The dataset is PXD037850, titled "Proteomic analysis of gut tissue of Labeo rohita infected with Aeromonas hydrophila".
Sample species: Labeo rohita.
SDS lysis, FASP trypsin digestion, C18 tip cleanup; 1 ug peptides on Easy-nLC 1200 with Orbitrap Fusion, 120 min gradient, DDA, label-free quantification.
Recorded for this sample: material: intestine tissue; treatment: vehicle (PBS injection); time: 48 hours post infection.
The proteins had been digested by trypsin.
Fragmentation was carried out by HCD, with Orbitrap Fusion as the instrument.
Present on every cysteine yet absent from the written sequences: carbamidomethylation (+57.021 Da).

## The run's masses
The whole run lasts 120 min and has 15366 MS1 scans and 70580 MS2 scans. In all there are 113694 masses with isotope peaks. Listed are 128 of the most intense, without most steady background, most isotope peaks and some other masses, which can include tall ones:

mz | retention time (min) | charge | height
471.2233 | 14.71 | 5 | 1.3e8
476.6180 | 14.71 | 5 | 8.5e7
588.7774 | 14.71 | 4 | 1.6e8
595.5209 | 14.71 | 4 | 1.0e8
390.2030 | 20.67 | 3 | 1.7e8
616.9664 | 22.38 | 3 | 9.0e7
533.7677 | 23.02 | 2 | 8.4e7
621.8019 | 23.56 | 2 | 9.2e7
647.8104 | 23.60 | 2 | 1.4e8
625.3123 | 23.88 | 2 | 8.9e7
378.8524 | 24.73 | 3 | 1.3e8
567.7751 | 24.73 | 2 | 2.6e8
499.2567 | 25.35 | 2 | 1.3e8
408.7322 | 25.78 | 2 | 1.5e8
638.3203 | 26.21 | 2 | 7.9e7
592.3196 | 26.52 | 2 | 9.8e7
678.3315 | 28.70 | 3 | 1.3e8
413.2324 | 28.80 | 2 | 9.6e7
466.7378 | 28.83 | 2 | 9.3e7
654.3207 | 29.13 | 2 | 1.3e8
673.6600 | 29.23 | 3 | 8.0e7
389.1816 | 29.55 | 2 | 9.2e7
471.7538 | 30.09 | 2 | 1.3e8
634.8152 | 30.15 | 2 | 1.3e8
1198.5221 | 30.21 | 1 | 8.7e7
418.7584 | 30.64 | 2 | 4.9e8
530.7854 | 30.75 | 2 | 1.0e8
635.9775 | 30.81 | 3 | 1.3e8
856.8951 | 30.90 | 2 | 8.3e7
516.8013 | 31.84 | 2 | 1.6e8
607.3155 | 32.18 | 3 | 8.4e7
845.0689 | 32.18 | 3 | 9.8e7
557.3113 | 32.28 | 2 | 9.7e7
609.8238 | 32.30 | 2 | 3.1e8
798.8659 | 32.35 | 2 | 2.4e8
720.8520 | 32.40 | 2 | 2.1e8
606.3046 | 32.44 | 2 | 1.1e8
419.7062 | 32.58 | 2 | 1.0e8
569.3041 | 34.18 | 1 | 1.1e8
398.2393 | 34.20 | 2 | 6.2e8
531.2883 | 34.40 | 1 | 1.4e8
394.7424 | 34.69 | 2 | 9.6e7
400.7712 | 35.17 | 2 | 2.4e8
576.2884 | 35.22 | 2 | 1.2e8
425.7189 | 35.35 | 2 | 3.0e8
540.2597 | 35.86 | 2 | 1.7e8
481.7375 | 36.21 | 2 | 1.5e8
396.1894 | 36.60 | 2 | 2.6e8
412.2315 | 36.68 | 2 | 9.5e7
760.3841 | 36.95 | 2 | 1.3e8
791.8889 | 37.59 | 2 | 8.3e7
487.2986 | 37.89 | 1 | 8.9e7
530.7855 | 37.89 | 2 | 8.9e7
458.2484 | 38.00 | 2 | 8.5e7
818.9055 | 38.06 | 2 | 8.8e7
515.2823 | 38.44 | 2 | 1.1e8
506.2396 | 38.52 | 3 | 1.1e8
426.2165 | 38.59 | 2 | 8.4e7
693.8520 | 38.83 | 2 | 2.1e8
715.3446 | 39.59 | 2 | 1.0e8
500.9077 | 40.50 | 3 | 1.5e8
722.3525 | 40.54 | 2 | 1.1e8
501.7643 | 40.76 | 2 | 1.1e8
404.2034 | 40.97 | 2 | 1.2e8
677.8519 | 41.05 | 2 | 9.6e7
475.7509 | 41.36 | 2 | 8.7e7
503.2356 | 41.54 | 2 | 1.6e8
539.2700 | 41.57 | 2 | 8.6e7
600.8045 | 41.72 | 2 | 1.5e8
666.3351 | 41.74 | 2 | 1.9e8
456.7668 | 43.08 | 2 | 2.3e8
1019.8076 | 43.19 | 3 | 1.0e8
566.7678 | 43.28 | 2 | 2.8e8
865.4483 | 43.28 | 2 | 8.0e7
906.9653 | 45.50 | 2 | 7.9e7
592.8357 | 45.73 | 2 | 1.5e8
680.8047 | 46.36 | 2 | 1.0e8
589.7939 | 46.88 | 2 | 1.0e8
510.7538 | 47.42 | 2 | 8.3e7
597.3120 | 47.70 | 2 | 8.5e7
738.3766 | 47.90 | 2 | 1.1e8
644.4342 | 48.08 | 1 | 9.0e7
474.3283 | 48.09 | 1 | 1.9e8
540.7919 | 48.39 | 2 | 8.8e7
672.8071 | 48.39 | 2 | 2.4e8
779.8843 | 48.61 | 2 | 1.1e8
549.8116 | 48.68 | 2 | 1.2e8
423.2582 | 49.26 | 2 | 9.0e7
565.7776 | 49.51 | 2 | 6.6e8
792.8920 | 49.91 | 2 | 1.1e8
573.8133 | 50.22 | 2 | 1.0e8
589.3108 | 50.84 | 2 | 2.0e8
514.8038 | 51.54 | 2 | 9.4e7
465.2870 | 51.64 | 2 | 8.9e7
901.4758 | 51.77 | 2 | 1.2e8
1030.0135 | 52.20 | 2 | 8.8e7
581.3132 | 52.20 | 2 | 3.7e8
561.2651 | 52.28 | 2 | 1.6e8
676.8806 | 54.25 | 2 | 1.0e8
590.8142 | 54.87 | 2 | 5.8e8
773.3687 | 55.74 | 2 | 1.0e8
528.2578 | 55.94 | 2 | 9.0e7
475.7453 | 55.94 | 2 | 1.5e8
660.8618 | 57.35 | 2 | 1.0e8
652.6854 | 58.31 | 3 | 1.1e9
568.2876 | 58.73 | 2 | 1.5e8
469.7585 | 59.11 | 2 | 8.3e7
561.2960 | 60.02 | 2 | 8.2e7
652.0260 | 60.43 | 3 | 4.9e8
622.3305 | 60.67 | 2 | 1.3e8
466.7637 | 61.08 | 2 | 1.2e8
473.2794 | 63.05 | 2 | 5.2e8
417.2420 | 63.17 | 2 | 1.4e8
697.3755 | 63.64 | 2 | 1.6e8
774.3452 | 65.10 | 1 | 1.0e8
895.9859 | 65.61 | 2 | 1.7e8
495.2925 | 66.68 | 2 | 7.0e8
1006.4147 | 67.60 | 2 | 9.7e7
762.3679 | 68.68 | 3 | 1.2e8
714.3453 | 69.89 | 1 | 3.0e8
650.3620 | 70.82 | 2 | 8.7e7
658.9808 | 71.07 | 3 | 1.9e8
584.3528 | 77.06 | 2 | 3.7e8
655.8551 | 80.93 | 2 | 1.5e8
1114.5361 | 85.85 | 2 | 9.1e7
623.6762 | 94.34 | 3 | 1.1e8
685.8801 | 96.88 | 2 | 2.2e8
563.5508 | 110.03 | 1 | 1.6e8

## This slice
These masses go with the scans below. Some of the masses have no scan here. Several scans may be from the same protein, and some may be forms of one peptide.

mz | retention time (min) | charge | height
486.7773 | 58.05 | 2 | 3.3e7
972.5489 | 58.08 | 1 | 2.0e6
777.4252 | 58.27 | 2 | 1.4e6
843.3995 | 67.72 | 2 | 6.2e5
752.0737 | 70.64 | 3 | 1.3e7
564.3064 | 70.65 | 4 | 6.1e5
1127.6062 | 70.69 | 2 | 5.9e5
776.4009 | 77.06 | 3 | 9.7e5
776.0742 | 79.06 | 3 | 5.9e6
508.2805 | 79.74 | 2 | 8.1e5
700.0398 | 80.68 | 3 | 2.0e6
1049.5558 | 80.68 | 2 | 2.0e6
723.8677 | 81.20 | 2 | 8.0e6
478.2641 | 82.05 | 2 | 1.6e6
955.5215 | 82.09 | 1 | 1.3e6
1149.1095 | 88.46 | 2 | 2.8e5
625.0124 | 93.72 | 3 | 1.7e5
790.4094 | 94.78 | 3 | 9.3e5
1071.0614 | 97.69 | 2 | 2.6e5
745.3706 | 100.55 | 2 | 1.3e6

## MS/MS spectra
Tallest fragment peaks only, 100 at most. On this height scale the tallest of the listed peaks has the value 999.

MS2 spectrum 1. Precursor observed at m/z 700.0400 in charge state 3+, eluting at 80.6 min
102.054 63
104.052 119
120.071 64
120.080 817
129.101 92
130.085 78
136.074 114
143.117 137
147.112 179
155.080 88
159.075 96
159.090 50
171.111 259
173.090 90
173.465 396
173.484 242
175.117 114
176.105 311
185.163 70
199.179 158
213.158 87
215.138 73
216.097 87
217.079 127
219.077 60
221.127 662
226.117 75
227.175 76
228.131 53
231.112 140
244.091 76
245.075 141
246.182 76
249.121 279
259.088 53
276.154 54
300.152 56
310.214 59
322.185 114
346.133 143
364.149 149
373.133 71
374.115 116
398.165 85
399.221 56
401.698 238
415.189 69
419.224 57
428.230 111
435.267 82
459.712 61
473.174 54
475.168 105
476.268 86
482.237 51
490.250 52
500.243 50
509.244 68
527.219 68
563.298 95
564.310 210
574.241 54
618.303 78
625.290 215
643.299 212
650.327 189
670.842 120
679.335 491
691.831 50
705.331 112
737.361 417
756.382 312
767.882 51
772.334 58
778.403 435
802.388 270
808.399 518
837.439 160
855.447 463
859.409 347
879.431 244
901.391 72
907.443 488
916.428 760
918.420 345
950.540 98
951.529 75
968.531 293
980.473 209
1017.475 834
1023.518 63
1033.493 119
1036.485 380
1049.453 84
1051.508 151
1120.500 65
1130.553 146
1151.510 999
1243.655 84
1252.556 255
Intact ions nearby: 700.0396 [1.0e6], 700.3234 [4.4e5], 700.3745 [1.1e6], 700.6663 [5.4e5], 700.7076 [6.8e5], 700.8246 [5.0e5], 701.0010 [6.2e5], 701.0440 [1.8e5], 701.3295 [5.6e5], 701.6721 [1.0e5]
First choice: EGTQQVLVLITGGPSQDEVK (confidence 99%)
What each peak is:
a1 102.054
y1-18 129.101
y1-17 130.085
y1 147.112
a2 159.075
internal-TGG 216.097
y2 246.182
internal-QDE 373.133
b4-18 398.165
y7^2 401.698
internal-GTQQ 415.189
y4 490.250
y10-18^2 500.243
y10^2 509.244
y5 618.303
b6-18 625.290
b6 643.299
y6 705.331
b7 756.382
y7 802.388
b8-18 837.439
b8 855.447
y8 859.409
y9 916.428
b9 968.531
y10 1017.475
y11 1130.553
y12 1243.655
Another precursor seems to contribute: FTDEEVDELFR/2 at m/z 700.32, with y1 175.117, b2 249.121, y2 322.185, b3 364.149, y3 435.267, y4 564.310, y5 679.335, y6 778.403, y7 907.443, y8 1036.485, y9 1151.510, y10 1252.556

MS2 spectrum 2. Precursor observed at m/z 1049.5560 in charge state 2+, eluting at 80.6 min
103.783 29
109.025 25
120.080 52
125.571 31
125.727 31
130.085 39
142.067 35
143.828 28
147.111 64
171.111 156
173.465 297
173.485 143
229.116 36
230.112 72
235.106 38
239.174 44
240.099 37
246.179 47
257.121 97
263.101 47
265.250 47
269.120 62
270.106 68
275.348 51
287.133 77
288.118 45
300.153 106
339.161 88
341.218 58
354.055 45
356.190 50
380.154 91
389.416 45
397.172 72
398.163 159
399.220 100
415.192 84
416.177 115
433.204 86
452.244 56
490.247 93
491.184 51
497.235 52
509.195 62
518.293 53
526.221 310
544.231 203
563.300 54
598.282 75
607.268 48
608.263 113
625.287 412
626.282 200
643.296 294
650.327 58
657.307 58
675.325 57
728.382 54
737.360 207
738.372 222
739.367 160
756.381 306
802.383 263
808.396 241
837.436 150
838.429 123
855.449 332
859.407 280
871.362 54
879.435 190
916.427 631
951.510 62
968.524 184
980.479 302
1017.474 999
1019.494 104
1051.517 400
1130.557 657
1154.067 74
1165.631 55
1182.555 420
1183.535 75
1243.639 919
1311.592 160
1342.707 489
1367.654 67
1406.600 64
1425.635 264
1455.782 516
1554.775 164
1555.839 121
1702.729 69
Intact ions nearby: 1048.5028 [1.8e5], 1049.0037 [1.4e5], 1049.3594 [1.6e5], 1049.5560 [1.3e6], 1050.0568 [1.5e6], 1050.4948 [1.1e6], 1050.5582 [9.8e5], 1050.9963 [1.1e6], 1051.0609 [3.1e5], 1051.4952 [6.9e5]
The same neutral mass as scan 1, at another charge and at about the same time. Recurring here: that scan's y2, y4, y7, y8, y9, y10, y11 and y12.
First choice: EGTQQVLVLITGGPSQDEVK (confidence 99%)
What each peak is:
y1-17 130.085
y1 147.111
internal-EV 229.116
internal-TQ 230.112
y2 246.179
internal-QQ 257.121
internal-GTQ-18 269.120
b3-18 270.106
internal-GTQ 287.133
b3 288.118
internal-QQV 356.190
b4-18 398.163
internal-GTQQ 415.192
b4 416.177
y4 490.247
b5-18 526.221
b5 544.231
b6-18 625.287
b6 643.296
a7 728.382
b7-18 738.372
b7 756.381
y7 802.383
b8-18 837.436
b8-17 838.429
b8 855.449
y8 859.407
y9 916.427
b9-17 951.510
b9 968.524
y10 1017.474
y11 1130.557
b11-17 1165.631
y12 1243.639
y13 1342.707
y14 1455.782

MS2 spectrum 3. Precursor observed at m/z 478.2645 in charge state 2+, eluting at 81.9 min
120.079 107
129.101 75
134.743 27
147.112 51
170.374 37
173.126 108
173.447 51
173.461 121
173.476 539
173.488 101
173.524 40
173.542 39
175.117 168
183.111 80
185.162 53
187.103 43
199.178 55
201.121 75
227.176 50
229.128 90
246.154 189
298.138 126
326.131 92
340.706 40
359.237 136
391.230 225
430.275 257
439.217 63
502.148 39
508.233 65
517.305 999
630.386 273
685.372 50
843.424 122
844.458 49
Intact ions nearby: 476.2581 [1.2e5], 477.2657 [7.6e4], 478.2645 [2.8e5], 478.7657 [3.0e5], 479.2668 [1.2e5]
First choice: [Gln->pyro-Glu]-QDVLSAIAR (confidence 99%)
What each peak is:
internal-LS-28 173.126
y1 175.117
internal-LS-18 183.111
internal-LS 201.121
y2-17 229.128
y2 246.154
a3 298.138
b3 326.131
y3 359.237
y4 430.275
b4 439.217
b5-18 508.233
y5 517.305
y6 630.386

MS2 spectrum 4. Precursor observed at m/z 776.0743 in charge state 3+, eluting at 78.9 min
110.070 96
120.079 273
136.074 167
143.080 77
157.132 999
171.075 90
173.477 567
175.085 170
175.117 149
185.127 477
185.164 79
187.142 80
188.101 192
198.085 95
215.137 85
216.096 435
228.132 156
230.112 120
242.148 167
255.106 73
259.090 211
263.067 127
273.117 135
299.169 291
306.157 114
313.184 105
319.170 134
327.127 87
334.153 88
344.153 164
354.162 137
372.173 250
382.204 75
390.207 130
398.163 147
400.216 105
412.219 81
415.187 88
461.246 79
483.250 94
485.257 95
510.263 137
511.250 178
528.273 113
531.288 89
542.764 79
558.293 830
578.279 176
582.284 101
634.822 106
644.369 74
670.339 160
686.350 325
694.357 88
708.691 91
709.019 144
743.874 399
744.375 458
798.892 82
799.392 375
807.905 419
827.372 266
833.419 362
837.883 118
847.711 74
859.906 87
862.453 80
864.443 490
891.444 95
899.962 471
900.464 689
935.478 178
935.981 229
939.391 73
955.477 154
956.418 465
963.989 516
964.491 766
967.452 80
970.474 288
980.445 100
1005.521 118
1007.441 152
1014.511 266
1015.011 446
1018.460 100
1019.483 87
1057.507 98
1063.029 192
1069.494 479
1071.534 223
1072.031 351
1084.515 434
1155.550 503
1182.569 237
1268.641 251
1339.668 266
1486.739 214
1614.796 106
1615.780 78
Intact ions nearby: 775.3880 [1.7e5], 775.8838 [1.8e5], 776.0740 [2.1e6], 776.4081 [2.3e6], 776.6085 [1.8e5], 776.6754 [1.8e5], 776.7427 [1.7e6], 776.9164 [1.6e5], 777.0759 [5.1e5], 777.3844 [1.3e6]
First choice: ALNTGAALQFALANHFQPAAGSR (confidence 99%)
What each peak is:
immonium H 110.070
immonium F 120.079
internal-AA 143.080
a2 157.132
y1 175.117
b2 185.127
internal-NT-28 188.101
internal-NT-18 198.085
internal-NT 216.096
internal-LN 228.132
internal-TGA 230.112
internal-LQ 242.148
internal-NTG-18 255.106
internal-NTG 273.117
b3 299.169
internal-ALQ 313.184
y3 319.170
internal-NTGA 344.153
b4-18 382.204
y4 390.207
b4 400.216
y5 461.246
b6-18 510.263
b6-17 511.250
b6 528.273
y10^2 542.764
y6 558.293
y11^2 578.279
b7-17 582.284
y12^2 634.822
y13^2 670.339
y7 686.350
y14^2 743.874
y14^2 iso1 744.375
y15-18^2 798.892
y15-17^2 799.392
y15^2 807.905
y8 833.419
y16^2 864.443
y17-17^2 891.444
y17^2 899.962
y17^2 iso1 900.464
y18^2 935.478
y18^2 iso1 935.981
y19-17^2 955.477
y19^2 963.989
y19^2 iso1 964.491
y9 970.474
y20^2 1014.511
y20^2 iso1 1015.011
y21-17^2 1063.029
y21^2 1071.534
y21^2 iso1 1072.031
y10 1084.515
y11 1155.550
y12 1268.641
y13 1339.668
y14 1486.739
y15 1614.796

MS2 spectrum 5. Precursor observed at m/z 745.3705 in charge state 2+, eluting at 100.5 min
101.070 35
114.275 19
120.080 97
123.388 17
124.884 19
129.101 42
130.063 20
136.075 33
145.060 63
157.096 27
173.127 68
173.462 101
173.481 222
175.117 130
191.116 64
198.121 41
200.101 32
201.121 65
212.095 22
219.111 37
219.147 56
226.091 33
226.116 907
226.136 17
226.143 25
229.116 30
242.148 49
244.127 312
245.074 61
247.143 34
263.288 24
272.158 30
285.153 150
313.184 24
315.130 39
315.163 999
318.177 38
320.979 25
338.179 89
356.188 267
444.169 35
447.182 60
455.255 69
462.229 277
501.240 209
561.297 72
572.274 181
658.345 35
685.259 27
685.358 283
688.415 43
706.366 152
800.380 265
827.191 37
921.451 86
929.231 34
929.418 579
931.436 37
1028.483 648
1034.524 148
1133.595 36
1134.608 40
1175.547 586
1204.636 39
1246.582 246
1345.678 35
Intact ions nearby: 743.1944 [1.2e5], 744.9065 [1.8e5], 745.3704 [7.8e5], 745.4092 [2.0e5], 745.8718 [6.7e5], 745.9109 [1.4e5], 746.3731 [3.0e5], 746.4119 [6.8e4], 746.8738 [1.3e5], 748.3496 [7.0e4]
First choice: [Carbamyl]-TVAFVEDLAYYR (confidence 90%)
What each peak is:
immonium F 120.080
immonium Y 136.075
b1 145.060
y1 175.117
internal-AF-28 191.116
internal-VE-28 201.121
internal-AF 219.111
internal-FV-28 219.147
b2-18 226.116
internal-VE 229.116
b2 244.127
internal-ED 245.074
internal-FV 247.143
b3 315.163
internal-VAF 318.177
y2 338.179
b4 462.229
y3 501.240
b5 561.297
y4 572.274
y5 685.358
y6 800.380
y7 929.418
y8 1028.483

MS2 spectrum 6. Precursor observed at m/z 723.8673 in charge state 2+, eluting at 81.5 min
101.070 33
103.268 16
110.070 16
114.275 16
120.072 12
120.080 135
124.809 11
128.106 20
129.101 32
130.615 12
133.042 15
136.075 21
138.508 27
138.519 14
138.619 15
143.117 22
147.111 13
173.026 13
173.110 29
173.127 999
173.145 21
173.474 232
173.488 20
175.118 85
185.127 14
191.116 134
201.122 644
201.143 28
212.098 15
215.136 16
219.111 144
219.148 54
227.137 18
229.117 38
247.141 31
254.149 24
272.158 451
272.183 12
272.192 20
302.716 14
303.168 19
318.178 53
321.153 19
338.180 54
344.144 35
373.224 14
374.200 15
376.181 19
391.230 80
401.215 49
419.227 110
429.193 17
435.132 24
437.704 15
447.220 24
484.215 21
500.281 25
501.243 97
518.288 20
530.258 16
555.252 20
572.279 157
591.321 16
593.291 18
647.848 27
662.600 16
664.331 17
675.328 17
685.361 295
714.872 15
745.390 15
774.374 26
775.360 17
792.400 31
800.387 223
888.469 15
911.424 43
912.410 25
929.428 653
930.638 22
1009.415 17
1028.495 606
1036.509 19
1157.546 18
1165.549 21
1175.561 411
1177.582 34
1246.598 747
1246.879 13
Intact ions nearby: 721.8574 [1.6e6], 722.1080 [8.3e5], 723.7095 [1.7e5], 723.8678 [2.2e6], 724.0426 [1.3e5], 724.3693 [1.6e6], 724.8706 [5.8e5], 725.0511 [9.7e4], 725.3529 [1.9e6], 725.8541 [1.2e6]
Compared with scan 5, this peptide measures about 43.01 Da lighter. The peaks in common include scan 5's y1, y2, y3, y4, y5, y6, y7 and y8. Moved by the same mass: that scan's b2 to 201.122, b3 to 272.158, b4 to 419.227, b5 to 518.288.
First choice: TVAFVEDLAYYR (confidence 99%)
What each peak is:
immonium F 120.080
immonium Y 136.075
a2 173.127
y1 175.118
internal-LA 185.127
internal-AF-28 191.116
b2 201.122
internal-AF 219.111
internal-FV-28 219.148
internal-VE 229.117
internal-FV 247.141
b3-18 254.149
b3 272.158
internal-VAF 318.178
y2-17 321.153
y2 338.180
internal-VED 344.144
internal-FVE 376.181
a4 391.230
b4-18 401.215
b4 419.227
internal-EDLA 429.193
internal-AFVE 447.220
y3-17 484.215
b5-18 500.281
y3 501.243
b5 518.288
y4-17 555.252
y4 572.279
y11-18^2 664.331
y5 685.361
y6 800.387
y7-18 911.424
y7-17 912.410
y7 929.428
y8 1028.495
y9-18 1157.546
y9 1175.561
y10 1246.598

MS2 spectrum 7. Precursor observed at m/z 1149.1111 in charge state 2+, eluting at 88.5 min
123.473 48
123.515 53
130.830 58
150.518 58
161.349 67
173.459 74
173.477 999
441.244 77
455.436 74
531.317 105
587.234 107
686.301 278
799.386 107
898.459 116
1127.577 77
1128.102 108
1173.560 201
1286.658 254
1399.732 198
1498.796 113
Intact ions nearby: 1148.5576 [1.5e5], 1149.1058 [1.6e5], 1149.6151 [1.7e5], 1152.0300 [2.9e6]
First choice: [Carbamyl]-EGTQQVLVLITGGPSQDEVKR (confidence 40%); alternatively none of these (confidence 60%)
What each peak is:
y4 531.317
b5 587.234
b6 686.301
b7 799.386
b8 898.459
y11 1173.560
y12 1286.658
y13 1399.732
y14 1498.796

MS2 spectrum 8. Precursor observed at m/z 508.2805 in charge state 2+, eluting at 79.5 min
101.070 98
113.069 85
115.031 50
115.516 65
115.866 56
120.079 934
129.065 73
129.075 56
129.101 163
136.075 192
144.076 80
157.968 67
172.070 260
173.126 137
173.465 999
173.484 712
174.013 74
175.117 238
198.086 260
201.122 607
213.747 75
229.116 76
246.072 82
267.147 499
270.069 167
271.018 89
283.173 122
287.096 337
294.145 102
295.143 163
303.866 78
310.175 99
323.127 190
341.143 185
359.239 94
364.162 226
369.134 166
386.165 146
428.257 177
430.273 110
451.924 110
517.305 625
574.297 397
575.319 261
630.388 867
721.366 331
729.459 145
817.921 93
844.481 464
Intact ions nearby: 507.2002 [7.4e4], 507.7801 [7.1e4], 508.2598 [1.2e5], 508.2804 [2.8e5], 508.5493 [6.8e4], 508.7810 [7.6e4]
Relative to scan 3, this peptide measures about 60.03 Da heavier. The peaks in common include that scan's y1, y3, y4, y5 and y6. Moved by the same mass: scan 3's b3 to 386.165.
First choice: [Carbamyl]-QDVLSAIAR (confidence 80%); alternatively none of these (confidence 20%)
What each peak is:
immonium Q 101.070
a1 144.076
b1 172.070
y1 175.117
b2-17 270.069
b2 287.096
y3 359.239
b3-17 369.134
b3 386.165
y4 430.273
y5 517.305
y6 630.388
y7 729.459
y8 844.481

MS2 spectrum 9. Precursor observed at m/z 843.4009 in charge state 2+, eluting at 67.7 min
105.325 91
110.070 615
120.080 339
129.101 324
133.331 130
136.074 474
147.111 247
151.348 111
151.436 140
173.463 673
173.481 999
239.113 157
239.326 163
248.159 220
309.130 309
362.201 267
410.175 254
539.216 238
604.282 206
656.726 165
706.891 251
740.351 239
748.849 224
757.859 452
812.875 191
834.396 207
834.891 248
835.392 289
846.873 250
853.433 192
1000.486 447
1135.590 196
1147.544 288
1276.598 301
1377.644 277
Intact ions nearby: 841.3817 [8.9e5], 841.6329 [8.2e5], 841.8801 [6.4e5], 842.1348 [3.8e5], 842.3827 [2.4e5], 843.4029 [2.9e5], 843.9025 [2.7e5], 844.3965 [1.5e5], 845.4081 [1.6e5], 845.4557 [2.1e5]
First choice: [Carbamyl]-QHTEFFLNTYNTK (confidence 85%); alternatively none of these (confidence 15%)
What each peak is:
immonium H 110.070
immonium F 120.080
y1-18 129.101
immonium Y 136.074
y1 147.111
internal-HT 239.113
y2 248.159
b2 309.130
y3 362.201
b3 410.175
b4 539.216
y6 740.351
y12-18^2 748.849
y12^2 757.859
y7 853.433
y11 1377.644

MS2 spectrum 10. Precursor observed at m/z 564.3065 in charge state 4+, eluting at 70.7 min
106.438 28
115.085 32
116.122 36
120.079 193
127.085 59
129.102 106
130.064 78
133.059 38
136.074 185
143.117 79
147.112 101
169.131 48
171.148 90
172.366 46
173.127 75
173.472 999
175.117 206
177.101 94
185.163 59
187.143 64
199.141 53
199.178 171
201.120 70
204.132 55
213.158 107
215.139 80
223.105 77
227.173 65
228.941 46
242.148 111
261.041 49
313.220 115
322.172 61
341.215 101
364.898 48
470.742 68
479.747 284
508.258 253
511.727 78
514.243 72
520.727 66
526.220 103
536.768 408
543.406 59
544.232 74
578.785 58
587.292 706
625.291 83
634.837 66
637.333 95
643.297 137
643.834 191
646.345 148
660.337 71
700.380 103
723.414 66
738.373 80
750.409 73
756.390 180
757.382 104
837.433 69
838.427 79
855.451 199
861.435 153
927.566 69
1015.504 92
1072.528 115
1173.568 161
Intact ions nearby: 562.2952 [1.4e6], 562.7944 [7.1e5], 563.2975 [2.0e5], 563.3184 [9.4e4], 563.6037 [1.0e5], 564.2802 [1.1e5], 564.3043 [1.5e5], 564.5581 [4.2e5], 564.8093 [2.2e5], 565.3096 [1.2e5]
Relative to scan 1, this peptide measures about 156.10 Da heavier. The peaks in common include scan 1's b6 and b8. Moved by the same mass, divided by the ion's charge: that scan's y4 to 646.345 (y5 here), y6 to 861.435 (y7 here), y7^2 to 479.747 (y8^2 here), y8 to 1015.504 (y9 here), y9 to 1072.528 (y10 here).
First choice: EGTQQVLVLITGGPSQDEVKR (confidence 99%)
What each peak is:
y1 175.117
internal-VL-28 185.163
internal-IT-28 187.143
internal-LI-28 199.178
internal-VL 213.158
internal-IT 215.139
internal-LI 227.173
internal-QVL 341.215
y8-18^2 470.742
y8^2 479.747
y9^2 508.258
b5-18 526.220
y10^2 536.768
b5 544.232
y11^2 587.292
b6-18 625.291
b6 643.297
y12^2 643.834
y5 646.345
y13^2 700.380
b7-18 738.373
y6-17 757.382
b8-18 837.433
b8-17 838.427
b8 855.451
y7 861.435
y9 1015.504
y10 1072.528
y11 1173.568

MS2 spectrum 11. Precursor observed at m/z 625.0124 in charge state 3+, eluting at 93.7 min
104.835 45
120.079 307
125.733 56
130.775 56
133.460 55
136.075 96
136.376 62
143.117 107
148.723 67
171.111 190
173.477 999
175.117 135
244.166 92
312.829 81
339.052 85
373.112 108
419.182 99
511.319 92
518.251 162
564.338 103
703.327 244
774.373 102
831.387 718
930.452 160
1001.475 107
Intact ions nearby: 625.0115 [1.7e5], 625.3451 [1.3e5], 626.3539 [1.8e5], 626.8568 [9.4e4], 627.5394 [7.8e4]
First choice: VALAGVLTFAVGAGQVEDR (confidence 99%)
What each peak is:
immonium F 120.079
a2 143.117
b2 171.111
y1 175.117
y3 419.182
b6 511.319
y4 518.251
y6 703.327
y7 774.373
y8 831.387
y9 930.452
y10 1001.475

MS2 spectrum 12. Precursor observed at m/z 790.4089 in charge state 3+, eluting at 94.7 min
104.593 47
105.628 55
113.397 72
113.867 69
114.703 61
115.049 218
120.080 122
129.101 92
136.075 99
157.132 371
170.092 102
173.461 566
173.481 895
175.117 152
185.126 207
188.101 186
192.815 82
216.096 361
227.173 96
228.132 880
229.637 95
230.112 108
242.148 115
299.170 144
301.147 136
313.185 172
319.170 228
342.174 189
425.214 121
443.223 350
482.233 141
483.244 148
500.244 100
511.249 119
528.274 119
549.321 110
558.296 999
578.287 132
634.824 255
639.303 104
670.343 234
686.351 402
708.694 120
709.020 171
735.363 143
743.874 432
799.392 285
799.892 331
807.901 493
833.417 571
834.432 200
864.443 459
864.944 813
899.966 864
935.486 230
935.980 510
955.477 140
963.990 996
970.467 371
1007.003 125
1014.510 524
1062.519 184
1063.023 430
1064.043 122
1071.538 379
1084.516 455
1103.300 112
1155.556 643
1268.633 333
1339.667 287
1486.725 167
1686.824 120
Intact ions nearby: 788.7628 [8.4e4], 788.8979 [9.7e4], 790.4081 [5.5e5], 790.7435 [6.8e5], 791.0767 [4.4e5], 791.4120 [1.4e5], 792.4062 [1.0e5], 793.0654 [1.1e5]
Compared with scan 4, the neutral mass is about 43.00 Da heavier. Shared peaks include scan 4's y14^2, y15^2, y16^2, y17^2, y18^2, y19^2, y20^2 and y21^2. Moved by the same mass: scan 4's b2 to 228.132, b3 to 342.174, b4 to 443.223.
First choice: [Carbamyl]-ALNTGAALQFALANHFQPAAGSR (confidence 75%); alternatively none of these (confidence 25%)
What each peak is:
b1 115.049
immonium F 120.080
internal-AL-28 157.132
y1 175.117
internal-AL 185.126
internal-NT-28 188.101
internal-NT 216.096
b2 228.132
internal-TGA 230.112
internal-LQ 242.148
internal-LAN 299.170
internal-TGAA 301.147
internal-ALQ 313.185
y3 319.170
b3 342.174
b4-18 425.214
b4 443.223
b5-18 482.233
b5 500.244
y6 558.296
y11^2 578.287
y12^2 634.824
y13^2 670.343
y7 686.351
y14-17^2 735.363
y14^2 743.874
y15-17^2 799.392
y15-17^2 iso1 799.892
y15^2 807.901
y8 833.417
y16^2 864.443
y16^2 iso1 864.944
y17^2 899.966
y18^2 935.486
y18^2 iso1 935.980
y19-17^2 955.477
y19^2 963.990
y9 970.467
y20^2 1014.510
y21-18^2 1062.519
y21-17^2 1063.023
y21^2 1071.538
y10 1084.516
y11 1155.556
y12 1268.633
y13 1339.667
y14 1486.725

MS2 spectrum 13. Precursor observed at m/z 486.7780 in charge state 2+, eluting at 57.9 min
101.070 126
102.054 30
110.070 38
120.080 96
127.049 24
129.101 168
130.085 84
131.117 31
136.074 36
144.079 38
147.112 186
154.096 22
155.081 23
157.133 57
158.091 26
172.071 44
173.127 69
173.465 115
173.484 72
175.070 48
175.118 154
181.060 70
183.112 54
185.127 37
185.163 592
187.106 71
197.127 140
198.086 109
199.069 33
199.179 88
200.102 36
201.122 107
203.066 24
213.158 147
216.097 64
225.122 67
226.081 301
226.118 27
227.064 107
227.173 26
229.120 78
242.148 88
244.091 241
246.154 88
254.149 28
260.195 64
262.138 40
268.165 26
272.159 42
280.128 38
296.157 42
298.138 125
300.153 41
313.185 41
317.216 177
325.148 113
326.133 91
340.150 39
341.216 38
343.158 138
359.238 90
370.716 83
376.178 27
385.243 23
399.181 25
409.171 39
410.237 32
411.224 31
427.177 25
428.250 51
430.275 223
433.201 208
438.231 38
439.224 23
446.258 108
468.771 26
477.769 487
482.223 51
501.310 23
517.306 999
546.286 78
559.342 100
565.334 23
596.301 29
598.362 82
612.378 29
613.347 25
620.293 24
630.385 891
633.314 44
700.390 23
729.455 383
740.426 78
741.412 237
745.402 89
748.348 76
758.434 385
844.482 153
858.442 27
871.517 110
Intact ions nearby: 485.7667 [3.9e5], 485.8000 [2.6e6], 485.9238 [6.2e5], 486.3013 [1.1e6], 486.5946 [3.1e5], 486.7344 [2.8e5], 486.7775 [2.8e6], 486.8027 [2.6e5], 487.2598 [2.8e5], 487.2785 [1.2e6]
Compared with scan 3, this peptide measures about 17.03 Da heavier. Shared peaks include scan 3's y1, y2, y3, y4, y5 and y6. Shifted by that mass: scan 3's b3 to 343.158.
First choice: QDVLSAIAR (confidence 99%)
What each peak is:
a1 101.070
internal-AI-28 157.133
y1-17 158.091
internal-LS-28 173.127
y1 175.118
internal-LS-18 183.112
internal-AI 185.127
internal-VL-28 185.163
internal-LS 201.122
internal-VL 213.158
a2 216.097
b2-18 226.081
b2-17 227.064
b2 244.091
y2 246.154
internal-LSA-18 254.149
internal-LSA 272.159
b3-18 325.148
b3-17 326.133
b3 343.158
y3 359.238
internal-LSAI 385.243
y4 430.275
b4-18 438.231
parent-18^2 477.769
y5 517.306
b6-18 596.301
y6-18 612.378
y6 630.385
y7 729.455
y8 844.482

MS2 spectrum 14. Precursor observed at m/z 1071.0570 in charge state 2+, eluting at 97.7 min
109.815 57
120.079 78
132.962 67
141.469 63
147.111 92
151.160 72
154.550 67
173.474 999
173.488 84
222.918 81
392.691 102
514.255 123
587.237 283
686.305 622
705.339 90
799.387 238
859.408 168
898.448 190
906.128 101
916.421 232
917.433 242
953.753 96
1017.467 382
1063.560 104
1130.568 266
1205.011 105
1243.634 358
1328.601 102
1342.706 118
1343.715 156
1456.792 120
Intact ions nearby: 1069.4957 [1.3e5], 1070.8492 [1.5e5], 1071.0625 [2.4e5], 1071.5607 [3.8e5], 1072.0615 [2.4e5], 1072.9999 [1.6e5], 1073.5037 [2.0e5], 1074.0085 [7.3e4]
Against scan 1, this peptide measures about 43.00 Da heavier. The peaks in common include scan 1's y1, y6, y8, y9, y10, y11 and y12. Moved by the same mass: that scan's b6 to 686.305, b7 to 799.387, b8 to 898.448.
First choice: [Carbamyl]-EGTQQVLVLITGGPSQDEVK (confidence 90%)
What each peak is:
y1 147.111
b5 587.237
b6 686.305
y6 705.339
b7 799.387
y8 859.408
b8 898.448
y9 916.421
y10 1017.467
y11 1130.568
y12 1243.634
y13 1342.706
y13 iso1 1343.715

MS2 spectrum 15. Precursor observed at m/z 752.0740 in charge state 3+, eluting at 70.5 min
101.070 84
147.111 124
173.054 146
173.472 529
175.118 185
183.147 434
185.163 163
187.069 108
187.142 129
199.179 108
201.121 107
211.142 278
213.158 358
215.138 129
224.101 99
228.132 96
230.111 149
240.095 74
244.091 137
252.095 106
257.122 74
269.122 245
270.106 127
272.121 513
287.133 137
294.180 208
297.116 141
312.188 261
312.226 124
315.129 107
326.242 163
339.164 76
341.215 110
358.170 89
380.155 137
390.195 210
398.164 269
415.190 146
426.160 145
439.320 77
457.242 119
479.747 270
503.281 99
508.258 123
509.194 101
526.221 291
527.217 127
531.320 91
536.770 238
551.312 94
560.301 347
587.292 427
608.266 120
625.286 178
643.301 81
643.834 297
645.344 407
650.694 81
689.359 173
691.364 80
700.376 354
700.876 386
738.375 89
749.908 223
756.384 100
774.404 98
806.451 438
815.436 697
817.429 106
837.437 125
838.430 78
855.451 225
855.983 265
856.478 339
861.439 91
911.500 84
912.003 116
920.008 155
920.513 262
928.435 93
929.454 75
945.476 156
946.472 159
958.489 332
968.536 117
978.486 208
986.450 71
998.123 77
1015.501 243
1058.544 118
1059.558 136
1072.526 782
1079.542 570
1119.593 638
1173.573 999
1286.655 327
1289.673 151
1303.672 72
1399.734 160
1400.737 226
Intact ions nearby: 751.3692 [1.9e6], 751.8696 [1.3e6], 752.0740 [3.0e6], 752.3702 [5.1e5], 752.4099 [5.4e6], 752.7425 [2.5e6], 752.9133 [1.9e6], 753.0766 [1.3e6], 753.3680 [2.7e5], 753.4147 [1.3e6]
The same neutral mass as scan 10, in a different charge state and at about the same time. Recurring here: that scan's y9, y9^2, y10, y10^2, y11, y11^2, y12^2 and y13^2.
First choice: EGTQQVLVLITGGPSQDEVKR (confidence 99%)
What each peak is:
immonium Q 101.070
y1 175.118
b2 187.069
internal-GTQ-18 269.122
b3-18 270.106
internal-GTQ 287.133
internal-VLV 312.226
internal-LVL 326.242
internal-QVL 341.215
internal-TQQ 358.170
b4-18 398.164
internal-GTQQ 415.190
y8^2 479.747
y9^2 508.258
b5-18 526.221
y4 531.320
y10^2 536.770
y11^2 587.292
b6-18 625.286
b6 643.301
y12^2 643.834
y13-18^2 691.364
y13^2 700.376
y13^2 iso1 700.876
b7-18 738.375
y14^2 749.908
b7 756.384
y6 774.404
y15^2 806.451
b8-18 837.437
b8-17 838.430
b8 855.451
y16^2 855.983
y16^2 iso1 856.478
y7 861.439
y17-17^2 911.500
y17-17^2 iso1 912.003
y17^2 920.008
y17^2 iso1 920.513
y8 958.489
b9 968.536
y9 1015.501
y10 1072.526
y11 1173.573
y12 1286.655
y13 1399.734
y13 iso1 1400.737
Another precursor seems to contribute: EANELQQWINEK/2 at m/z 751.37, with y1 147.111, b3 315.129, y3 390.195, y4 503.281, y5 689.359, y7 945.476

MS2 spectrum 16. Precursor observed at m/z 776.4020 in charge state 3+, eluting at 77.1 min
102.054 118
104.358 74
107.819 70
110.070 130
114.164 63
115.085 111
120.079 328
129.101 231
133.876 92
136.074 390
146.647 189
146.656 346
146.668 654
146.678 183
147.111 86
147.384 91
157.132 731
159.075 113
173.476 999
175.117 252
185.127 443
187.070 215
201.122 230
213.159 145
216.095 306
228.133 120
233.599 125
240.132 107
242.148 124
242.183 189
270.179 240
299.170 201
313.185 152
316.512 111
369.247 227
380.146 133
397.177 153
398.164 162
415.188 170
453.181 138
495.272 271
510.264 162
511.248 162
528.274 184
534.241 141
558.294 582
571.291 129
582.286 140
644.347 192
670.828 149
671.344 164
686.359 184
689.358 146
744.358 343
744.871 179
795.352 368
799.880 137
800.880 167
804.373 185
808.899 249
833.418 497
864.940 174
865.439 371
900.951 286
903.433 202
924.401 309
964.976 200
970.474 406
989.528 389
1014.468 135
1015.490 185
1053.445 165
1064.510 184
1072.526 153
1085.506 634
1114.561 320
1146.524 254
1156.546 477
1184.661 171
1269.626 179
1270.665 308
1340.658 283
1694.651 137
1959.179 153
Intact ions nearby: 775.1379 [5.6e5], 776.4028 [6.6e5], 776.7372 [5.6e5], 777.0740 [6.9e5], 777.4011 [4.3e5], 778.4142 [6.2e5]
Against scan 4, the neutral mass is about 0.98 Da heavier. The peaks in common include scan 4's b2, b3, b6, y1, y6, y7, y8 and y9. Shifted by that mass, divided by the ion's charge: that scan's y10 to 1085.506, y11 to 1156.546, y12 to 1269.626, y13 to 1340.658, y13^2 to 670.828.
First choice: ALNTGAALQFALAN[Deamidated]HFQPAAGSR (confidence 99%)
What each peak is:
immonium H 110.070
immonium F 120.079
a2 157.132
y1 175.117
b2 185.127
internal-AGS 216.095
internal-PAA 240.132
b3 299.170
internal-ALQ 313.185
b6-18 510.264
b6-17 511.248
b6 528.274
y6 558.294
b7-17 582.286
y13^2 670.828
y7 686.359
y14^2 744.358
y15-17^2 799.880
y8 833.418
y16^2 864.940
y9 970.474
y10 1085.506
y11 1156.546
y12 1269.626
y13 1340.658

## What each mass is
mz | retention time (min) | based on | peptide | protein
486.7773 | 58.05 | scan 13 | QDVLSAIAR | Collagen alpha-3(VI) chain-like protein (A0A498NB91)
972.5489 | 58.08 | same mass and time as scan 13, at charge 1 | QDVLSAIAR | Collagen alpha-3(VI) chain-like protein (A0A498NB91)
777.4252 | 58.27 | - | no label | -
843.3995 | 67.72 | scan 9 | [Carbamyl]-QHTEFFLNTYNTK | Collagen alpha-3(VI) chain-like protein (A0A498NB91)
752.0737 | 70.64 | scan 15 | EGTQQVLVLITGGPSQDEVKR | Collagen alpha-3(VI) chain-like protein (A0A498NB91)
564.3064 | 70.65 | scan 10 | EGTQQVLVLITGGPSQDEVKR | Collagen alpha-3(VI) chain-like protein (A0A498NB91)
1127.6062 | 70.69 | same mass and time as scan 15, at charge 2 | EGTQQVLVLITGGPSQDEVKR | Collagen alpha-3(VI) chain-like protein (A0A498NB91)
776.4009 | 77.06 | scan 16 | ALNTGAALQFALAN[Deamidated]HFQPAAGSR | Collagen alpha-3(VI) chain-like protein (A0A498NB91)
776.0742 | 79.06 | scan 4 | ALNTGAALQFALANHFQPAAGSR | Collagen alpha-3(VI) chain-like protein (A0A498NB91)
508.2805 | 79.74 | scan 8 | [Carbamyl]-QDVLSAIAR (uncertain) | Collagen alpha-3(VI) chain-like protein (A0A498NB91), if the peptide is right
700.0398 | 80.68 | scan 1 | EGTQQVLVLITGGPSQDEVK | Collagen alpha-3(VI) chain-like protein (A0A498NB91)
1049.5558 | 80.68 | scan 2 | EGTQQVLVLITGGPSQDEVK | Collagen alpha-3(VI) chain-like protein (A0A498NB91)
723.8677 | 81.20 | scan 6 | TVAFVEDLAYYR | Collagen alpha-3(VI) chain-like protein (A0A498NB91)
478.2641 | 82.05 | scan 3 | [Gln->pyro-Glu]-QDVLSAIAR | Collagen alpha-3(VI) chain-like protein (A0A498NB91)
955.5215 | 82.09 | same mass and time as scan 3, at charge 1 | [Gln->pyro-Glu]-QDVLSAIAR | Collagen alpha-3(VI) chain-like protein (A0A498NB91)
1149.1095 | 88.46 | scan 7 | [Carbamyl]-EGTQQVLVLITGGPSQDEVKR (only a guess) | Collagen alpha-3(VI) chain-like protein (A0A498NB91), if the peptide is right
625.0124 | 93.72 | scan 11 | VALAGVLTFAVGAGQVEDR | Collagen alpha-3(VI) chain-like protein (A0A498NB91)
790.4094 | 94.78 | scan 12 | [Carbamyl]-ALNTGAALQFALANHFQPAAGSR (uncertain) | Collagen alpha-3(VI) chain-like protein (A0A498NB91), if the peptide is right
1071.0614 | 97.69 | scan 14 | [Carbamyl]-EGTQQVLVLITGGPSQDEVK | Collagen alpha-3(VI) chain-like protein (A0A498NB91)
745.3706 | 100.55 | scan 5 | [Carbamyl]-TVAFVEDLAYYR | Collagen alpha-3(VI) chain-like protein (A0A498NB91)

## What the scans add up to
- Scans 1, 2, 3, 4, 5, 6, 9, 10, 11, 13, 14, 15 and 16: 7 peptides of Collagen alpha-3(VI) chain-like protein (ROHU_018803, A0A498NB91). These scans cover residues 486-507, 515-537, 540-560, 565-583 and 587-598 of its 4941 residues. Scans 7, 8 and 12 may belong here too.